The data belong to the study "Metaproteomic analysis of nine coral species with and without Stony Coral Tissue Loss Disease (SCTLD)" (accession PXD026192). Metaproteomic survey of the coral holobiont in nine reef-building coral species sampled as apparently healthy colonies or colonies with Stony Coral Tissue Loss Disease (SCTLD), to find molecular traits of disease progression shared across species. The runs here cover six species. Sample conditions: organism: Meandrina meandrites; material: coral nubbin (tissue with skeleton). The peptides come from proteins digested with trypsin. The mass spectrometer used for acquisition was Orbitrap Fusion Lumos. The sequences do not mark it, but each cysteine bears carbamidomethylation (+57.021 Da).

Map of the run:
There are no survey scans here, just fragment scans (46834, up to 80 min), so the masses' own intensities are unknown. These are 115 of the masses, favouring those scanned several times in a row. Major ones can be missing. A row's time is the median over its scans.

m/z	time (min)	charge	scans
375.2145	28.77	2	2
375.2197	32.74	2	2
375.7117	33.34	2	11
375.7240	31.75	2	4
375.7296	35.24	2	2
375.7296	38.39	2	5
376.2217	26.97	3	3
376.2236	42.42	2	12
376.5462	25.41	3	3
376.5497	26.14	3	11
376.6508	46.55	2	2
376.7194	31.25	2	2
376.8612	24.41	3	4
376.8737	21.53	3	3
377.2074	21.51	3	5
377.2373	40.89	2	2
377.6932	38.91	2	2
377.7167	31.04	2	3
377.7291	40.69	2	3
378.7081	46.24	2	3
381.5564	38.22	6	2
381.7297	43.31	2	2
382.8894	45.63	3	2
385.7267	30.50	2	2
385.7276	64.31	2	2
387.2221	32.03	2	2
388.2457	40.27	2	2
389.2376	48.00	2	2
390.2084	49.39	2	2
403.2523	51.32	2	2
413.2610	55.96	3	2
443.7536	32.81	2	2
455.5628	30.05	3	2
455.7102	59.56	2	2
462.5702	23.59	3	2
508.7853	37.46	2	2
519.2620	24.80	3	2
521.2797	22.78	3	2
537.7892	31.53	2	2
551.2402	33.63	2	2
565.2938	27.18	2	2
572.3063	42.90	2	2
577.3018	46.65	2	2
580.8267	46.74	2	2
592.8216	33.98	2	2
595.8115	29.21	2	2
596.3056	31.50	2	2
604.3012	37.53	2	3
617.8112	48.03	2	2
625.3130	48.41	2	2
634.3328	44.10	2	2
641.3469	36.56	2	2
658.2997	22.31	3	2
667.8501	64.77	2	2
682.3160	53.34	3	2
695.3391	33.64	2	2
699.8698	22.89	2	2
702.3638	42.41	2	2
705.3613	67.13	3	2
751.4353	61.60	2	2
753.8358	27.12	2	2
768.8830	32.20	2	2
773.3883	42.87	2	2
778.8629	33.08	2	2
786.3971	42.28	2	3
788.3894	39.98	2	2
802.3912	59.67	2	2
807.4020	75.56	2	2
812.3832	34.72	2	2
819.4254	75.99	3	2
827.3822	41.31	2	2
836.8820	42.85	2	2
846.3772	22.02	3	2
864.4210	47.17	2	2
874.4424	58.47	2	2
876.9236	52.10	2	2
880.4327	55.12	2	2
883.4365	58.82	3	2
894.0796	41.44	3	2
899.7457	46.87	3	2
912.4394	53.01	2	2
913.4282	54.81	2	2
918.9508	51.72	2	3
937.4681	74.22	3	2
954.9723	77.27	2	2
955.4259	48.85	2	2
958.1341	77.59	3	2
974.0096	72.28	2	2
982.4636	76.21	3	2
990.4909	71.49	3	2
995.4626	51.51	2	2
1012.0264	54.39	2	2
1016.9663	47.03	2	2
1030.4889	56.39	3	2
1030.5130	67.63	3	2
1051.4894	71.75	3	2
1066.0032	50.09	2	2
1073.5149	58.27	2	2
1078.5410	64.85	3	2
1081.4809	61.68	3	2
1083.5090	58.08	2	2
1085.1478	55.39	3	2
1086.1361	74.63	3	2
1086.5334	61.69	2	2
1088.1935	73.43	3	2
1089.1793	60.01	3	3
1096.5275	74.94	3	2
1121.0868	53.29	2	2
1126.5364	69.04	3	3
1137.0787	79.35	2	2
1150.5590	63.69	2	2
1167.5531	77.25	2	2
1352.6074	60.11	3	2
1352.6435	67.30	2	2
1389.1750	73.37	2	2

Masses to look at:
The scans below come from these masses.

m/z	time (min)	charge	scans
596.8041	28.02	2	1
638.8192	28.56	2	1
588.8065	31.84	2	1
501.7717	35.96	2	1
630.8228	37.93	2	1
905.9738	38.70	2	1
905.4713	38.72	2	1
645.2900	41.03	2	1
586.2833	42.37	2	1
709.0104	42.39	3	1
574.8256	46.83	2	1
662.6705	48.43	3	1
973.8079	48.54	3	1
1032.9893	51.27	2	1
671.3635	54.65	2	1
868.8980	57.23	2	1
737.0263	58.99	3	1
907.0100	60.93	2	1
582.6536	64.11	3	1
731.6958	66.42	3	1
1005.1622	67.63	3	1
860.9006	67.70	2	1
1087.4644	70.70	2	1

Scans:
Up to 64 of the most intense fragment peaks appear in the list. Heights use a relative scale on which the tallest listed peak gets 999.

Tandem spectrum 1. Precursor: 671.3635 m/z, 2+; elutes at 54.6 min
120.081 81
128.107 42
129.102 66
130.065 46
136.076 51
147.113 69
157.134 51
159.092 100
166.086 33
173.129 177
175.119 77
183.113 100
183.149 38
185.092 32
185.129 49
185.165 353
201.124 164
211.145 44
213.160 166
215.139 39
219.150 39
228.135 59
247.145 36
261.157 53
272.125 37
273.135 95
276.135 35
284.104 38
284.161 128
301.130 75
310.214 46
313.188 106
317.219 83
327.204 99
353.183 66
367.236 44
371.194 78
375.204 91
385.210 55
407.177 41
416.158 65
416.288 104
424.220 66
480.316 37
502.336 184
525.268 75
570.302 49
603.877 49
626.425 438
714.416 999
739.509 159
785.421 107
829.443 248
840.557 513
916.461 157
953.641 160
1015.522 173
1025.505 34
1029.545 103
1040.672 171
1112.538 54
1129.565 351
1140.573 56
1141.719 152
Sequence: LAQLMLFTYGGK
Probability: 90%
Matched peaks: y8 916.461, y7 785.421, b3 313.188, y9 1029.545, immonium F 120.081, y5 525.268, y1 147.113, y1-H2O 129.102, y4 424.220, y10-NH3 1140.573, y3 261.157, immonium Y 136.076, a2 157.134, b2 185.129, y10-H2O^2+ 570.302

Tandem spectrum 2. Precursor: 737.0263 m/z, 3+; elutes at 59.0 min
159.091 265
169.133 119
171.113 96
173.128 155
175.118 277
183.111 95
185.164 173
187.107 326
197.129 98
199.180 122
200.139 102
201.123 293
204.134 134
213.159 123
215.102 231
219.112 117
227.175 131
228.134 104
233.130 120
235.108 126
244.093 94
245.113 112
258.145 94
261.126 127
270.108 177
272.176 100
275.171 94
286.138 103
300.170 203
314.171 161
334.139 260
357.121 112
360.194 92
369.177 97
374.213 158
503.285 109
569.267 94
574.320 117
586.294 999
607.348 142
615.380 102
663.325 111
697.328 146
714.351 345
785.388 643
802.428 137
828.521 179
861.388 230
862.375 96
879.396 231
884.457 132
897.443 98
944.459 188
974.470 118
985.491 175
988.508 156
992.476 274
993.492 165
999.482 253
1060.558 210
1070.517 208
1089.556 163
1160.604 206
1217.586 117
Sequence: M[Oxidation]LVGM[Oxidation]VDTIFADVAQPDQAR
Probability: 99%
Matched peaks: y5 586.294, y7 785.388, y6 714.351, internal VD-CO 187.107, y1 175.118, b9 992.476, internal FAD 334.139, y9 999.482, internal VD 215.102, b8 879.396, b8-H2O 861.388, y10 1070.517, internal LV-CO 185.164, y3 374.213, y6-NH3 697.328, y8 884.457, b2 261.126, internal LV 213.159, a2 233.130, b9-H2O 974.470, internal FA 219.112, y11 1217.586, b6 663.325, internal ADV 286.138, b2-CH4SO 197.129, internal VA 171.113, y5-NH3 569.267, internal DQ 244.093, b3 360.194

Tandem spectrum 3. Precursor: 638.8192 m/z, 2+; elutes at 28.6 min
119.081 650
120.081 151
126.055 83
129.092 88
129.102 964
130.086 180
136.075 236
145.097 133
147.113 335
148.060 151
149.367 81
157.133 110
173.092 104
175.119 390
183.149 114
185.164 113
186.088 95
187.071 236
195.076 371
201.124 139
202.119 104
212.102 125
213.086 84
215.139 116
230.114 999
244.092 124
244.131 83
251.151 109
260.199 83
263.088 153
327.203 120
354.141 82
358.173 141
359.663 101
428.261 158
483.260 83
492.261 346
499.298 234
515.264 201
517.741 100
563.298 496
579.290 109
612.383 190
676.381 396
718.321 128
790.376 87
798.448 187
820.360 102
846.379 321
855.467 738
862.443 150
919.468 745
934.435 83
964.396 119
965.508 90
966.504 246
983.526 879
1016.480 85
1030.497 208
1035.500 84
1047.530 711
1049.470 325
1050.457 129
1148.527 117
Sequence: TQQGGELAGM[Oxidation]LR
Probability: 99%
Matched peaks: b2 230.114, y10-CH4SO 983.526, y9 919.468, y9-CH4SO 855.467, y10 1047.530, y5 563.298, y6 676.381, y1 175.119, y4 492.261, y5-CH4SO 499.298, y10-NH3 1030.497, y10-H2O^2+ 515.264, y6-CH4SO 612.383, y8-CH4SO 798.448, y4-CH4SO 428.261, y8 862.443, b3 358.173, b2-H2O 212.102, internal GGE 244.092, y11-H2O^2+ 579.290, a2 202.119, b2-NH3 213.086

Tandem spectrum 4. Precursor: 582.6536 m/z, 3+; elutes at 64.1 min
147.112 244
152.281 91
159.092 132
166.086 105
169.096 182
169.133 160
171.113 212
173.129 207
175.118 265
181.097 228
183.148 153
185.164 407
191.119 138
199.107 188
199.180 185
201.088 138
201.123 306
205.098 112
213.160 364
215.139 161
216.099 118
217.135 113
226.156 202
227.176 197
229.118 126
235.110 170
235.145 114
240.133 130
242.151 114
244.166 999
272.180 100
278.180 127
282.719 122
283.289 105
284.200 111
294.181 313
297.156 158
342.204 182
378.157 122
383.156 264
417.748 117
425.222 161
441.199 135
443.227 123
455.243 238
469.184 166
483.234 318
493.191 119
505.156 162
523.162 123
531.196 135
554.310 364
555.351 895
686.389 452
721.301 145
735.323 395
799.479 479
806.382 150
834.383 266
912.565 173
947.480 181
Sequence: VLEDYDVLLMPTIPK
Probability: 99%
Matched peaks: y2 244.166, y5 555.351, y7 799.479, y6 686.389, a2 185.164, b6 735.323, b2 213.160, b7 834.383, y1 147.112, y2-H2O 226.156, b3 342.204, b8 947.480, y8 912.565, y5^2+ 278.180, internal DYDV 493.191

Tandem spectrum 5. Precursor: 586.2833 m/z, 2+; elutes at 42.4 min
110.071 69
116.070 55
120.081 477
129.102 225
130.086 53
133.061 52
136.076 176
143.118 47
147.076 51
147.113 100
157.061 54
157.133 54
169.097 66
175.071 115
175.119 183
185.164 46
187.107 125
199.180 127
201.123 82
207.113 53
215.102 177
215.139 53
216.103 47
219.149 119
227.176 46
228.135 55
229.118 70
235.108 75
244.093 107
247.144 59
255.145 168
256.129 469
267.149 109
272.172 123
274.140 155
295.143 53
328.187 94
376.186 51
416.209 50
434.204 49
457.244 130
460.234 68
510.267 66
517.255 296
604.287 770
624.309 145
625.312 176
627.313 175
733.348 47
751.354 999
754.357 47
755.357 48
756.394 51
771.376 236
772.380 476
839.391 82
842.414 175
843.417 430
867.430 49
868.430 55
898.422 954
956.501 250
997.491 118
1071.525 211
Sequence: SSVFFSGGMPR
Probability: 99%
Matched peaks: y7 751.354, y8 898.422, y6 604.287, immonium F 120.081, b3-H2O 256.129, y5 517.255, y1 175.119, y2-NH3 255.145, b3 274.140, internal SV 187.107, y2 272.172, internal VF-CO 219.149, y9 997.491, b2 175.071, internal FF-CO 267.149, internal FS 235.108, y4 460.234, internal SV-H2O 169.097, internal VF 247.144, b2-H2O 157.061, internal FS-CO 207.113, internal FF 295.143, a2 147.076, y7-H2O 733.348

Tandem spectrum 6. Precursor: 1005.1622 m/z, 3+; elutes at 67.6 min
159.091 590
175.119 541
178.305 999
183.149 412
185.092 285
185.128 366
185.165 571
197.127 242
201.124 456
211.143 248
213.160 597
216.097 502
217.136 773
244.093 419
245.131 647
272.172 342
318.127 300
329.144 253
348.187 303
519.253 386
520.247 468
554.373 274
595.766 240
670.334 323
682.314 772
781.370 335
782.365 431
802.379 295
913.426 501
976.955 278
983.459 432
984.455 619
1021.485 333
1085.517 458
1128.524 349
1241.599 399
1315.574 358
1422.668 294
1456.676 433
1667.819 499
Sequence: no peptide assigned

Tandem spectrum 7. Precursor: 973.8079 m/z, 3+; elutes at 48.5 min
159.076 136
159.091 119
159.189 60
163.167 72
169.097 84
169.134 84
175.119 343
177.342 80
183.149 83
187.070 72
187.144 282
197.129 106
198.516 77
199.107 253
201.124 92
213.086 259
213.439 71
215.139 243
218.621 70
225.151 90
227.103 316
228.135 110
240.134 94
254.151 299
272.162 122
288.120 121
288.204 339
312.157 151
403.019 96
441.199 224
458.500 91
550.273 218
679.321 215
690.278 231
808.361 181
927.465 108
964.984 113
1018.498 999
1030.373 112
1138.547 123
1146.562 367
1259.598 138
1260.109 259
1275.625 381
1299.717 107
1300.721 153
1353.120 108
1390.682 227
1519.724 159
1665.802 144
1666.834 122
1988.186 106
Sequence: ISGEPEPKVEWFKDEQPIEEGGNFR with an M+2 precursor
Probability: 90%
Matched peaks: y9 1018.498, y10 1146.562, y1 175.119, y5 550.273, y6 679.321, y7 808.361, y14 1665.802, immonium W 159.091, b3-H2O 240.134, b2 201.124, y3^2+ 218.621

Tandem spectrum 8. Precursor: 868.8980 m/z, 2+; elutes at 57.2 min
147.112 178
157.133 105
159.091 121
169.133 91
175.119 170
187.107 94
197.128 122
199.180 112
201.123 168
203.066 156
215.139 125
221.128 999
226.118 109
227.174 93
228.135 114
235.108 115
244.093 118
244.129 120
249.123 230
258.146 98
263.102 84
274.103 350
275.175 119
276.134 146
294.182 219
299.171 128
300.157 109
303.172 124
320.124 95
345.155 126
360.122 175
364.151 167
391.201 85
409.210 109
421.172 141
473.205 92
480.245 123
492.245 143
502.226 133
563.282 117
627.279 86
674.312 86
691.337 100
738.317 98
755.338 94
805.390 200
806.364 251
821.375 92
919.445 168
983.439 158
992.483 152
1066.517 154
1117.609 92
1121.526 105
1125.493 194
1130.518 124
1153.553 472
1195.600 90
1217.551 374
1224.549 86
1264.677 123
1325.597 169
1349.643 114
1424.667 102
Sequence: TFDGVSFLDQM[Oxidation]ADFK
Probability: 99%
Matched peaks: a2 221.128, y10-CH4SO 1153.553, y10 1217.551, y7-CH4SO 806.364, b2 249.123, y2 294.182, y1 147.112, y8-CH4SO 919.445, b3 364.151, y8 983.439, y9-CH4SO 1066.517, b4 421.172, b5-H2O 502.226, y9 1130.518, y4 480.245, internal GVS 244.129, y5-CH4SO 563.282, internal GVS-H2O 226.118, y3 409.210, y13-CH4SO 1424.667, y6-CH4SO 691.337, y6-NH3 738.317, internal FDG 320.124, y6 755.338, y5 627.279, y3-H2O 391.201

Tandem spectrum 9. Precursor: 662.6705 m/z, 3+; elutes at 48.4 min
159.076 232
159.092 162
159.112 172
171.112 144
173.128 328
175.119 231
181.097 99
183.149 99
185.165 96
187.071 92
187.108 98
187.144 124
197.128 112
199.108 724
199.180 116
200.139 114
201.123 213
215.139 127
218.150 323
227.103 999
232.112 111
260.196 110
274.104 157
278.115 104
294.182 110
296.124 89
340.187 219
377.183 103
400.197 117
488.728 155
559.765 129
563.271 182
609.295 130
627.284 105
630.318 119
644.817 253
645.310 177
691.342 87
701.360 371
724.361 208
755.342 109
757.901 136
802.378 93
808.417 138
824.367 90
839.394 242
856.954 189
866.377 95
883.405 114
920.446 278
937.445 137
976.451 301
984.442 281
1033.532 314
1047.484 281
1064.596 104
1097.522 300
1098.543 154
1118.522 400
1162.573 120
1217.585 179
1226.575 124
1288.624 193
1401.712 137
Sequence: SADPTILAVAAHDTGEYVR
Probability: 99%
Matched peaks: y10 1118.522, y13^2+ 701.360, y8 976.451, y9 1047.484, y12^2+ 644.817, y7 839.394, b2 159.076, y1 175.119, y6 724.361, y12 1288.624, y16^2+ 856.954, y11 1217.585, b3 274.104, y8^2+ 488.728, y15^2+ 808.417, y13 1401.712, y14^2+ 757.901, y11^2+ 609.295, y10^2+ 559.765

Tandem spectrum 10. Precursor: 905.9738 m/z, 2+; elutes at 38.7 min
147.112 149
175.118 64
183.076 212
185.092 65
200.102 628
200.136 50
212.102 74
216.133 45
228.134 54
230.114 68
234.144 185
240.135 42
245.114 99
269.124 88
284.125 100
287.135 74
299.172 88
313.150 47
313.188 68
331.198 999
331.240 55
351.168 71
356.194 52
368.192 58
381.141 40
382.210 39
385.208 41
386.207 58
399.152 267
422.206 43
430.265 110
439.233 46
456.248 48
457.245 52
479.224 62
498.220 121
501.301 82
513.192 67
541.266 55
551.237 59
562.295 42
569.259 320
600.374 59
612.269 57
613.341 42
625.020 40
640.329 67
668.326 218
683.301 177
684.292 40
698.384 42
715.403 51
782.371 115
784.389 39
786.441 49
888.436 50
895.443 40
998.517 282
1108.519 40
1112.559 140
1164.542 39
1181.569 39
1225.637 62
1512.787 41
Sequence: AQVGTQLNPDAN[Deamidated]VAVPSK with an M+1 precursor
Probability: 90%
Matched peaks: y3 331.198, b2 200.102, internal PDAN[Deamidated]VA 569.259, y10 998.517, internal PDAN[Deamidated] 399.152, b2-NH3 183.076, y2 234.144, y1 147.112, y11 1112.559, internal PDAN[Deamidated]V 498.220, y4 430.265, internal PDA 284.125, internal GTQ-H2O 269.124, b3 299.172, y5 501.301, internal NP 212.102, internal GTQ 287.135, y3-H2O 313.188, internal TQ 230.114, internal PS 185.092, y12 1225.637, y6 600.374, internal QV 228.134, b4 356.194, b5 457.245, y7 715.403, y8 786.441, b5-H2O 439.233, y2-H2O 216.133, b7 698.384, internal N[Deamidated]VAV 385.208

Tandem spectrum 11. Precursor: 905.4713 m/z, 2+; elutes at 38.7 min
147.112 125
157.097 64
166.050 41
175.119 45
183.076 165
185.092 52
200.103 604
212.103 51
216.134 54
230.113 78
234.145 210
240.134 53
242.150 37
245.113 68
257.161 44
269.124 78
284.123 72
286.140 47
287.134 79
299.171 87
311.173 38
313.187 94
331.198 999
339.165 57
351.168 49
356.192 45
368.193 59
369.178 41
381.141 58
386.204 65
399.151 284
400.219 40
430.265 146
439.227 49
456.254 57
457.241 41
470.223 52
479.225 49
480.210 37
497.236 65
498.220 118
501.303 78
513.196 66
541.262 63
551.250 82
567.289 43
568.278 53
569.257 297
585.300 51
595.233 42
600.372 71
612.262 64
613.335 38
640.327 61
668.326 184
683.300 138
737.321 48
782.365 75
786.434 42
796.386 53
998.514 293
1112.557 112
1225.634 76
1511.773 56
Sequence: AQVGTQLNPDAN[Deamidated]VAVPSK
Probability: 95%
Matched peaks: y3 331.198, b2 200.103, internal PDAN[Deamidated]VA 569.257, y10 998.514, internal PDAN[Deamidated] 399.151, y2 234.145, b2-NH3 183.076, y4 430.265, y1 147.112, internal PDAN[Deamidated]V 498.220, y11 1112.557, y3-H2O 313.187, b3 299.171, internal GTQ 287.134, y5 501.303, internal TQ 230.113, internal GTQ-H2O 269.124, y12 1225.634, internal PDA 284.123, y6 600.372, internal QVGT 386.204, internal VG 157.097, b4-NH3 339.165, y15 1511.773, y2-H2O 216.134, b6-NH3 568.278, internal PS 185.092, b6 585.300, internal NP 212.103, b5-H2O 439.227, internal AN[Deamidated]V 286.140, b4 356.192, b6-H2O 567.289, y8 786.434, b5 457.241, internal GTQL 400.219, internal QL 242.150

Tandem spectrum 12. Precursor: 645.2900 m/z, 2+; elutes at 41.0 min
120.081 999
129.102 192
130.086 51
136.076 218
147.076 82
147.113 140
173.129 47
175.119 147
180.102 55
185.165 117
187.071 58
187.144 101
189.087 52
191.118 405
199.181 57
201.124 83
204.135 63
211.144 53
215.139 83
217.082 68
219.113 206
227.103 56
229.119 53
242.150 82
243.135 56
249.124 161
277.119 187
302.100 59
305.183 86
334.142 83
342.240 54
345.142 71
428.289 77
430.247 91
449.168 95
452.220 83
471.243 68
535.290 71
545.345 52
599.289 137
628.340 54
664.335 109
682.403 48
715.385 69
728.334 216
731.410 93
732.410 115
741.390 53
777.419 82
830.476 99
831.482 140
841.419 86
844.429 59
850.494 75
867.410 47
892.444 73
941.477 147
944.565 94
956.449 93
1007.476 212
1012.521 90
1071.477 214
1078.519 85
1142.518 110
Sequence: FADDIEFM[Oxidation]TGK
Probability: 99%
Matched peaks: immonium F 120.081, a2 191.118, y6 728.334, y9 1071.477, y9-CH4SO 1007.476, b2 219.113, y1-H2O 129.102, internal EF 277.119, internal EF-CO 249.124, y1 147.113, y5 599.289, y10 1142.518, y6-CH4SO 664.335, b4 449.168, y8 956.449, y3 305.183, y7 841.419, internal DI-CO 201.124, b3 334.142, y4 452.220, internal IE-CO 215.139, y7-CH4SO 777.419, y8-CH4SO 892.444, y5-CH4SO 535.290, y2 204.135, internal ADD 302.100, internal AD 187.071, internal IE 243.135, internal DI 229.119, y1-NH3 130.086

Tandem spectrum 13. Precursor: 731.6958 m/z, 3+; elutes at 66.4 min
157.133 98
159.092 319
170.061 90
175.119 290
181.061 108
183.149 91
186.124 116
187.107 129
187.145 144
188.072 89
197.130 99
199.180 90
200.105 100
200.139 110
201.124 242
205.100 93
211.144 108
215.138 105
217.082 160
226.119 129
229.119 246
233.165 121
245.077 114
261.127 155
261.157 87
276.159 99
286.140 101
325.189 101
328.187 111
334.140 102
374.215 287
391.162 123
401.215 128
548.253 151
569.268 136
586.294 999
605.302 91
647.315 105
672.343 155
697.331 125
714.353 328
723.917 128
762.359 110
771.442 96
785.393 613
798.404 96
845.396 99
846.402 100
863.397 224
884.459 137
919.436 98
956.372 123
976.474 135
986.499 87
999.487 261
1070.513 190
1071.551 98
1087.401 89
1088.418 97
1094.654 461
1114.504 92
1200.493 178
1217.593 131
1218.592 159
Relative to scan 2, the neutral mass is about 15.99 Da lighter. Recurring here: that scan's y3, y5, y6, y7, y8, y9, y10 and y11. Shifted by that mass: scan 2's b8 to 863.397, b9 to 976.474.
Sequence: M[Oxidation]LVGMVDTIFADVAQPDQAR
Probability: 95%
Matched peaks: y5 586.294, y7 785.393, y6 714.353, y1 175.119, y3 374.215, y9 999.487, b8 863.397, y10 1070.513, internal DT 217.082, y11 isotope 1218.592, b2 261.127, b5 548.253, internal TI-CO 187.145, y8 884.459, y5-NH3 569.268, b9 976.474, y11 1217.593, internal QP 226.119, y6-NH3 697.331, b7 762.359, internal TI 215.138, internal FAD 334.140, internal ADV 286.140, internal AQ 200.105, b8-H2O isotope 846.402, b2-CH4SO 197.130, b8-H2O 845.396

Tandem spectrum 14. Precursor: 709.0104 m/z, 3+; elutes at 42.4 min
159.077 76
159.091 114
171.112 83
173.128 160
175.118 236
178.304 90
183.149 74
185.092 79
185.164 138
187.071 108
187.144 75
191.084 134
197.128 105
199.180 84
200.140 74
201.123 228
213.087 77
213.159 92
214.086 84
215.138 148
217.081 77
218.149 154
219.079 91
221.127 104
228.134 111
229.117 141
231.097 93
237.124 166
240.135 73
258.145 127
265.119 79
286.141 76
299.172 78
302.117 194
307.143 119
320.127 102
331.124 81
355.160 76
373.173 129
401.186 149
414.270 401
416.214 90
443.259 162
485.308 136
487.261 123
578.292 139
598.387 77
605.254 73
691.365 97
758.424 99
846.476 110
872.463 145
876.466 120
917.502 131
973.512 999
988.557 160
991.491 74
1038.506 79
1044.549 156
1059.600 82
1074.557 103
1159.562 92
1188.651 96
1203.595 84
Sequence: SMTVISNASCTTNCLAPVAK
Probability: 99%
Matched peaks: y9 973.512, y4 414.270, y2-NH3 201.123, b3-H2O 302.117, y2 218.149, b4-H2O 401.186, y8 872.463, y5 485.308, a2 191.084, y9^2+ 487.261, y10 1074.557, b3 320.127, y7 758.424, b2 219.079, y6 598.387, y2-H2O 200.140

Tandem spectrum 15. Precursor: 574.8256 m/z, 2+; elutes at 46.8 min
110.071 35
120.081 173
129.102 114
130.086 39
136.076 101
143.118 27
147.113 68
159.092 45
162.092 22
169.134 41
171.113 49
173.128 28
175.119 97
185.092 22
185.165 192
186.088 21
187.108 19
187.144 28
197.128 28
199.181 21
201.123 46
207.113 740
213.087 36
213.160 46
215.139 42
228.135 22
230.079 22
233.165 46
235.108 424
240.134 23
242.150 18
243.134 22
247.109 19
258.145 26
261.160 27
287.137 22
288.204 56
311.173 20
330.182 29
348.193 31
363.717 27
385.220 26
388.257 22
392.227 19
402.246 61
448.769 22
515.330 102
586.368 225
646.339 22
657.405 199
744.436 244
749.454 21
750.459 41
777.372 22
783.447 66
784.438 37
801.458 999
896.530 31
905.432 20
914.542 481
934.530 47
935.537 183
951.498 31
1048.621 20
Sequence: SFLGSAALNIR
Probability: 99%
Matched peaks: y8 801.458, a2 207.113, y9 914.542, b2 235.108, y7 744.436, y5 586.368, y6 657.405, immonium F 120.081, y4 515.330, y1 175.119, y8-H2O 783.447, y3 402.246, y2 288.204, internal LG 171.113, internal FL-CO 233.165, y8-NH3 784.438, b3 348.193, y9-H2O 896.530, b3-H2O 330.182, internal FL 261.160, internal LG-CO 143.118, y7-H2O^2+ 363.717, y3-NH3 385.220, internal LGS 258.145, internal LGS-H2O 240.134, y9-H2O^2+ 448.769, internal LN 228.135, internal GSAA 287.137, y8-H2O^2+ 392.227

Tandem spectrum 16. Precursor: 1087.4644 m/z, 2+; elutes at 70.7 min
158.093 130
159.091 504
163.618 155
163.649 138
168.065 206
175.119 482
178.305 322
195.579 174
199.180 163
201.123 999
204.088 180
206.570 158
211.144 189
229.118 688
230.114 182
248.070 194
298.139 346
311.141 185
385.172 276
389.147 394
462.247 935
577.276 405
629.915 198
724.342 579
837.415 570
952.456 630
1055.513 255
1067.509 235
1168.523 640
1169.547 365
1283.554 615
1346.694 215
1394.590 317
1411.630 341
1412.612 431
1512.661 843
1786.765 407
Sequence: DLCSWTQDTDDIFDWTR
Probability: 99%
Matched peaks: a2 201.123, y3 462.247, y12 1512.661, b2 229.118, y9 1168.523, y7 952.456, y10 1283.554, y5 724.342, y6 837.415, immonium W 159.091, y1 175.119, y4 577.276, b3 389.147, y11 1411.630, y11-NH3 1394.590, internal CS 248.070, internal TQ 230.114, y1-NH3 158.093

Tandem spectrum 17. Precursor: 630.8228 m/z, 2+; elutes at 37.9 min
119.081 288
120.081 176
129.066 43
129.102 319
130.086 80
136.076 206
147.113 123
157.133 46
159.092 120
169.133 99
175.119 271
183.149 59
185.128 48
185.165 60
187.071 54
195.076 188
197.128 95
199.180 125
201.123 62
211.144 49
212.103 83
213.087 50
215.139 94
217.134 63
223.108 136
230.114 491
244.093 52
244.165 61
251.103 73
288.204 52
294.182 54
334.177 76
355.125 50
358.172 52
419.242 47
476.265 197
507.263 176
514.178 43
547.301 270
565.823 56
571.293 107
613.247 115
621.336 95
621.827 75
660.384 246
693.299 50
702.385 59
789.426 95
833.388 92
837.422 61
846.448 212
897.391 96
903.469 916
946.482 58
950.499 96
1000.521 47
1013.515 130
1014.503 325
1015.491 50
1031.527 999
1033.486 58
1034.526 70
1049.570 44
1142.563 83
Relative to scan 3, the neutral mass is about 15.99 Da lighter. Shared peaks include that scan's b2, b3 and y1. Shifted by that mass: that scan's y4 to 476.265, y5 to 547.301, y6 to 660.384, y8 to 846.448, y9 to 903.469.
Sequence: TQQGGELAGMLR
Probability: 99%
Matched peaks: y10 1031.527, y9 903.469, b2 230.114, y10-NH3 1014.503, y1 175.119, y5 547.301, y6 660.384, y8 846.448, y4 476.265, y10-H2O^2+ 507.263, y10-H2O 1013.515, y11-H2O^2+ 571.293, y7 789.426, y11-NH3 1142.563, b2-H2O 212.103, internal GE 187.071, y2 288.204, b3 358.172, internal GGE 244.093, b2-NH3 213.087, internal LA 185.128, y3 419.242, internal LA-CO 157.133, internal AG 129.066

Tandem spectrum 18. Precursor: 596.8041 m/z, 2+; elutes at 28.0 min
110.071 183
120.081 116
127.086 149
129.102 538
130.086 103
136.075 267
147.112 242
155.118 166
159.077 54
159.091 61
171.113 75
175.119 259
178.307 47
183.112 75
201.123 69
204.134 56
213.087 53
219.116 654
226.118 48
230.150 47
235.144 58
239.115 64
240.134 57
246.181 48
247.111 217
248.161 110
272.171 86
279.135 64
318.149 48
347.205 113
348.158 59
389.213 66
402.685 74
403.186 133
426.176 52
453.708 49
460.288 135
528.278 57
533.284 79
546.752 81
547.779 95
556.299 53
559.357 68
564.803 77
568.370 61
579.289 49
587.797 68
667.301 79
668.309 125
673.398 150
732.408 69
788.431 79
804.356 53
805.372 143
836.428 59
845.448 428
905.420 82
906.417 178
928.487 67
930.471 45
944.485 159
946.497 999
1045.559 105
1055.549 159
Sequence: M[Oxidation]VTGDNVLTAR
Probability: 99%
Matched peaks: y9 946.497, a2 219.116, y8 845.448, y1 175.119, b2 247.111, y6 673.398, y4 460.288, y3 347.205, y10 1045.559, y7 788.431, parent-CH4SO^2+ 564.803, b2-CH4SO 183.112, internal VT 201.123, parent-H2O^2+ 587.797, y5 559.357, y9-H2O 928.487, b3 348.158, internal TG 159.077

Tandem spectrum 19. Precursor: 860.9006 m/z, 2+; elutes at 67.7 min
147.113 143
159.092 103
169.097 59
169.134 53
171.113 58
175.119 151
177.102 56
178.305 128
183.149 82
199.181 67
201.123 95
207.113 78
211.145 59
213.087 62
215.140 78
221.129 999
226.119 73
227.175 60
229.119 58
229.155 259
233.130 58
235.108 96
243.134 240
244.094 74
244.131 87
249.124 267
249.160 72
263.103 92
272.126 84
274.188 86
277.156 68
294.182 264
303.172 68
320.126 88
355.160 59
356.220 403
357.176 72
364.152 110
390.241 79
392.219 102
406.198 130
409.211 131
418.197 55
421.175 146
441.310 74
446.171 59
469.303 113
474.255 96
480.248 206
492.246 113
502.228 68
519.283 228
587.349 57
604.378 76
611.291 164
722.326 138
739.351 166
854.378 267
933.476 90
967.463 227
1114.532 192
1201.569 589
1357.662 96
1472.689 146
Relative to scan 8, this peptide measures about 15.99 Da lighter. The peaks in common include that scan's b2, b3, b4, y1, y2, y3 and y4. Moved by the same mass: scan 8's y5 to 611.291, y6 to 739.351, y8 to 967.463, y9 to 1114.532, y10 to 1201.569.
Sequence: TFDGVSFLDQMADFK
Probability: 99%
Matched peaks: a2 221.129, y10 1201.569, b2 249.124, y7 854.378, y2 294.182, y8 967.463, y4 480.248, y9 1114.532, y6 739.351, y5 611.291, y13 1472.689, b4 421.175, y1 147.113, y6-NH3 722.326, y3 409.211, b3 364.152, y12 1357.662, internal SF 235.108, internal LD-CO 201.123, internal FD 263.103, internal FDG 320.126, internal GVS 244.131, internal DGV 272.126, internal SF-CO 207.113, internal DQ 244.094, internal GVS-H2O 226.119, y2-NH3 277.156, b5-H2O 502.228, internal DQMA 446.171, internal LD 229.119

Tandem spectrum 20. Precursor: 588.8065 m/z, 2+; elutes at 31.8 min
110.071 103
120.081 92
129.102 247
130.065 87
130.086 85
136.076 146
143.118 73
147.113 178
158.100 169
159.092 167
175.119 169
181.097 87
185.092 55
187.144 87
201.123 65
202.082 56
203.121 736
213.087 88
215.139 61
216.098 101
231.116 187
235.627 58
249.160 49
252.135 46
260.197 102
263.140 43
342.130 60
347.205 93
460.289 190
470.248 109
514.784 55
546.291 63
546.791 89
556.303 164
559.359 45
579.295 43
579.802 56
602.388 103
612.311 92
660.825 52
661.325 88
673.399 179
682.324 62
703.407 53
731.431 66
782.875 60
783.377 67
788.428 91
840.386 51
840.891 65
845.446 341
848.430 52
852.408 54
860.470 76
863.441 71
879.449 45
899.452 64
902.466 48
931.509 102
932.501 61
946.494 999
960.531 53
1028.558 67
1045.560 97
Relative to scan 18, this peptide measures about 16.00 Da lighter. The peaks in common include that scan's y3, y4, y5, y6, y7, y8, y9 and y10. Shifted by that mass: scan 18's b2 to 231.116.
Sequence: MVTGDNVLTAR
Probability: 99%
Matched peaks: y9 946.494, a2 203.121, y8 845.446, y4 460.289, b2 231.116, y6 673.399, y1 175.119, y10 1045.560, y3 347.205, y7 788.428, internal LT-CO 187.144, internal VT 201.123, internal LT 215.139, parent-H2O^2+ 579.802, y5 559.359

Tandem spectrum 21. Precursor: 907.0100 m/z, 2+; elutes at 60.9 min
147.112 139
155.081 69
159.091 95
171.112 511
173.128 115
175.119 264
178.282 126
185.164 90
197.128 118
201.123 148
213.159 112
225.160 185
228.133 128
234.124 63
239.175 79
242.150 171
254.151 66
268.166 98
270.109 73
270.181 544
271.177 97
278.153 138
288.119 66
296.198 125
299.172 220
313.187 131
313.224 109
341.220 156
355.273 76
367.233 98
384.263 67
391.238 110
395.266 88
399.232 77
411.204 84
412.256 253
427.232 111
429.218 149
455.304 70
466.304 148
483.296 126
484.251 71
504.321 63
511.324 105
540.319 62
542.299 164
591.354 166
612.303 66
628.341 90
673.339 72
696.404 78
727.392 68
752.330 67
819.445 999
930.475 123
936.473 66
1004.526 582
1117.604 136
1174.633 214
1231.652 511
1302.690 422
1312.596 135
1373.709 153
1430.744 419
Sequence: VAVLGAAGGIGQPMSLLMK
Probability: 99%
Matched peaks: y7 819.445, y9 1004.526, b3 270.181, b2 171.112, y12 1231.652, y13 1302.690, y15 1430.744, internal IGQ 299.172, y11 1174.633, internal LGA 242.150, y5 591.354, internal PMSLL 542.299, internal AVLG 341.220, internal PMSL 429.218, internal SL 201.123, y1 147.112, y2 278.153, y10 1117.604, internal LGAA 313.187, internal GGI 228.133, y8-NH3 930.475, internal SL-CO 173.128, internal VL 213.159, y3 391.238, b6 511.324, internal VL-CO 185.164, b9 696.404, internal PMSLLM 673.339, y4 504.321

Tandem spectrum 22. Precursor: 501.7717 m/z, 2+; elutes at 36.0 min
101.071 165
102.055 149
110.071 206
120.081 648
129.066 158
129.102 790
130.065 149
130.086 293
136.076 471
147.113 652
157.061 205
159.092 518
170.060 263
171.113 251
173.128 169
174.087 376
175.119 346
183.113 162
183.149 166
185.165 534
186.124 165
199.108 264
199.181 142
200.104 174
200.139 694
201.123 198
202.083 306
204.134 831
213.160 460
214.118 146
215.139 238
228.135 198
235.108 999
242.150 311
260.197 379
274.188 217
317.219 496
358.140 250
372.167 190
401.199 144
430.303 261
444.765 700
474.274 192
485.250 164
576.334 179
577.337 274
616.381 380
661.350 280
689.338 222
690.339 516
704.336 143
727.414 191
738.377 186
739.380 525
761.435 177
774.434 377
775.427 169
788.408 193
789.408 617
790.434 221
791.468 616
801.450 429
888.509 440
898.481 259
Sequence: NSGQWLIGK
Probability: 99%
Matched peaks: y2 204.134, y1-H2O 129.102, y1 147.113, immonium W 159.092, y3 317.219, y5 616.381, a2 174.087, b2 202.083, y1-NH3 130.086, y4 430.303, y6-NH3 727.414, internal GQW 372.167, y2-H2O 186.124, immonium Q 101.071, internal GQWL 485.250

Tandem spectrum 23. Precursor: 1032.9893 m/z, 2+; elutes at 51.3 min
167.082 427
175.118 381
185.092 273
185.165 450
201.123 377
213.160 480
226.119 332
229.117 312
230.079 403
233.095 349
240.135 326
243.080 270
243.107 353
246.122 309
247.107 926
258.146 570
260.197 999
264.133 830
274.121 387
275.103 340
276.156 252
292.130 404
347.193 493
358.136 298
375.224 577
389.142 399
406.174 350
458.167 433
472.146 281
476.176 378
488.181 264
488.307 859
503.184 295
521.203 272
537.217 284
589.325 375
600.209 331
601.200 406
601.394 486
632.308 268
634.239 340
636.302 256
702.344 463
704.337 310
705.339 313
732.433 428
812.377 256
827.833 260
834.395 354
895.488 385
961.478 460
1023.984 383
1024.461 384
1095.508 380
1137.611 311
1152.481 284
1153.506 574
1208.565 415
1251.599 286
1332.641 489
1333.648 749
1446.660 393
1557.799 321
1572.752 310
Sequence: QYNSGTYNNQYMILDLK
Probability: 99%
Matched peaks: y2 260.197, y4 488.307, a2 264.133, y3 375.224, y5 601.394, y6 732.433, b2 292.130, b3-NH3 389.142, b2-H2O 274.121, y7 895.488, parent-NH3^2+ 1024.461, parent-H2O^2+ 1023.984, b4-NH3 476.176, b3 406.174, b6-NH3 634.239, b2-NH3 275.103, y9 1137.611, y13 1572.752, b10-H2O 1152.481

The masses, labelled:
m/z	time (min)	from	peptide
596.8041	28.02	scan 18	M[Oxidation]VTGDNVLTAR
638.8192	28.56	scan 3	TQQGGELAGM[Oxidation]LR
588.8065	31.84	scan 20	MVTGDNVLTAR
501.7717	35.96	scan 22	NSGQWLIGK
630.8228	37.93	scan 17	TQQGGELAGMLR
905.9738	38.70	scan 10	AQVGTQLNPDAN[Deamidated]VAVPSK with an M+1 precursor
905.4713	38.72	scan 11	AQVGTQLNPDAN[Deamidated]VAVPSK
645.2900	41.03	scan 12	FADDIEFM[Oxidation]TGK
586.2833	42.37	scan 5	SSVFFSGGMPR
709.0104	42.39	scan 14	SMTVISNASCTTNCLAPVAK
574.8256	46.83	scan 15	SFLGSAALNIR
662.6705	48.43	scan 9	SADPTILAVAAHDTGEYVR
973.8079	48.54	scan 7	ISGEPEPKVEWFKDEQPIEEGGNFR with an M+2 precursor
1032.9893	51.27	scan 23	QYNSGTYNNQYMILDLK
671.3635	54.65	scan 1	LAQLMLFTYGGK
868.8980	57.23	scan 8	TFDGVSFLDQM[Oxidation]ADFK
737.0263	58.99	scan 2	M[Oxidation]LVGM[Oxidation]VDTIFADVAQPDQAR
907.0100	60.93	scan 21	VAVLGAAGGIGQPMSLLMK
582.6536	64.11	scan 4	VLEDYDVLLMPTIPK
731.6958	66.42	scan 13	M[Oxidation]LVGMVDTIFADVAQPDQAR
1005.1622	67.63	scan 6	unlabelled
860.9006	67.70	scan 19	TFDGVSFLDQMADFK
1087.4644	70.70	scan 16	DLCSWTQDTDDIFDWTR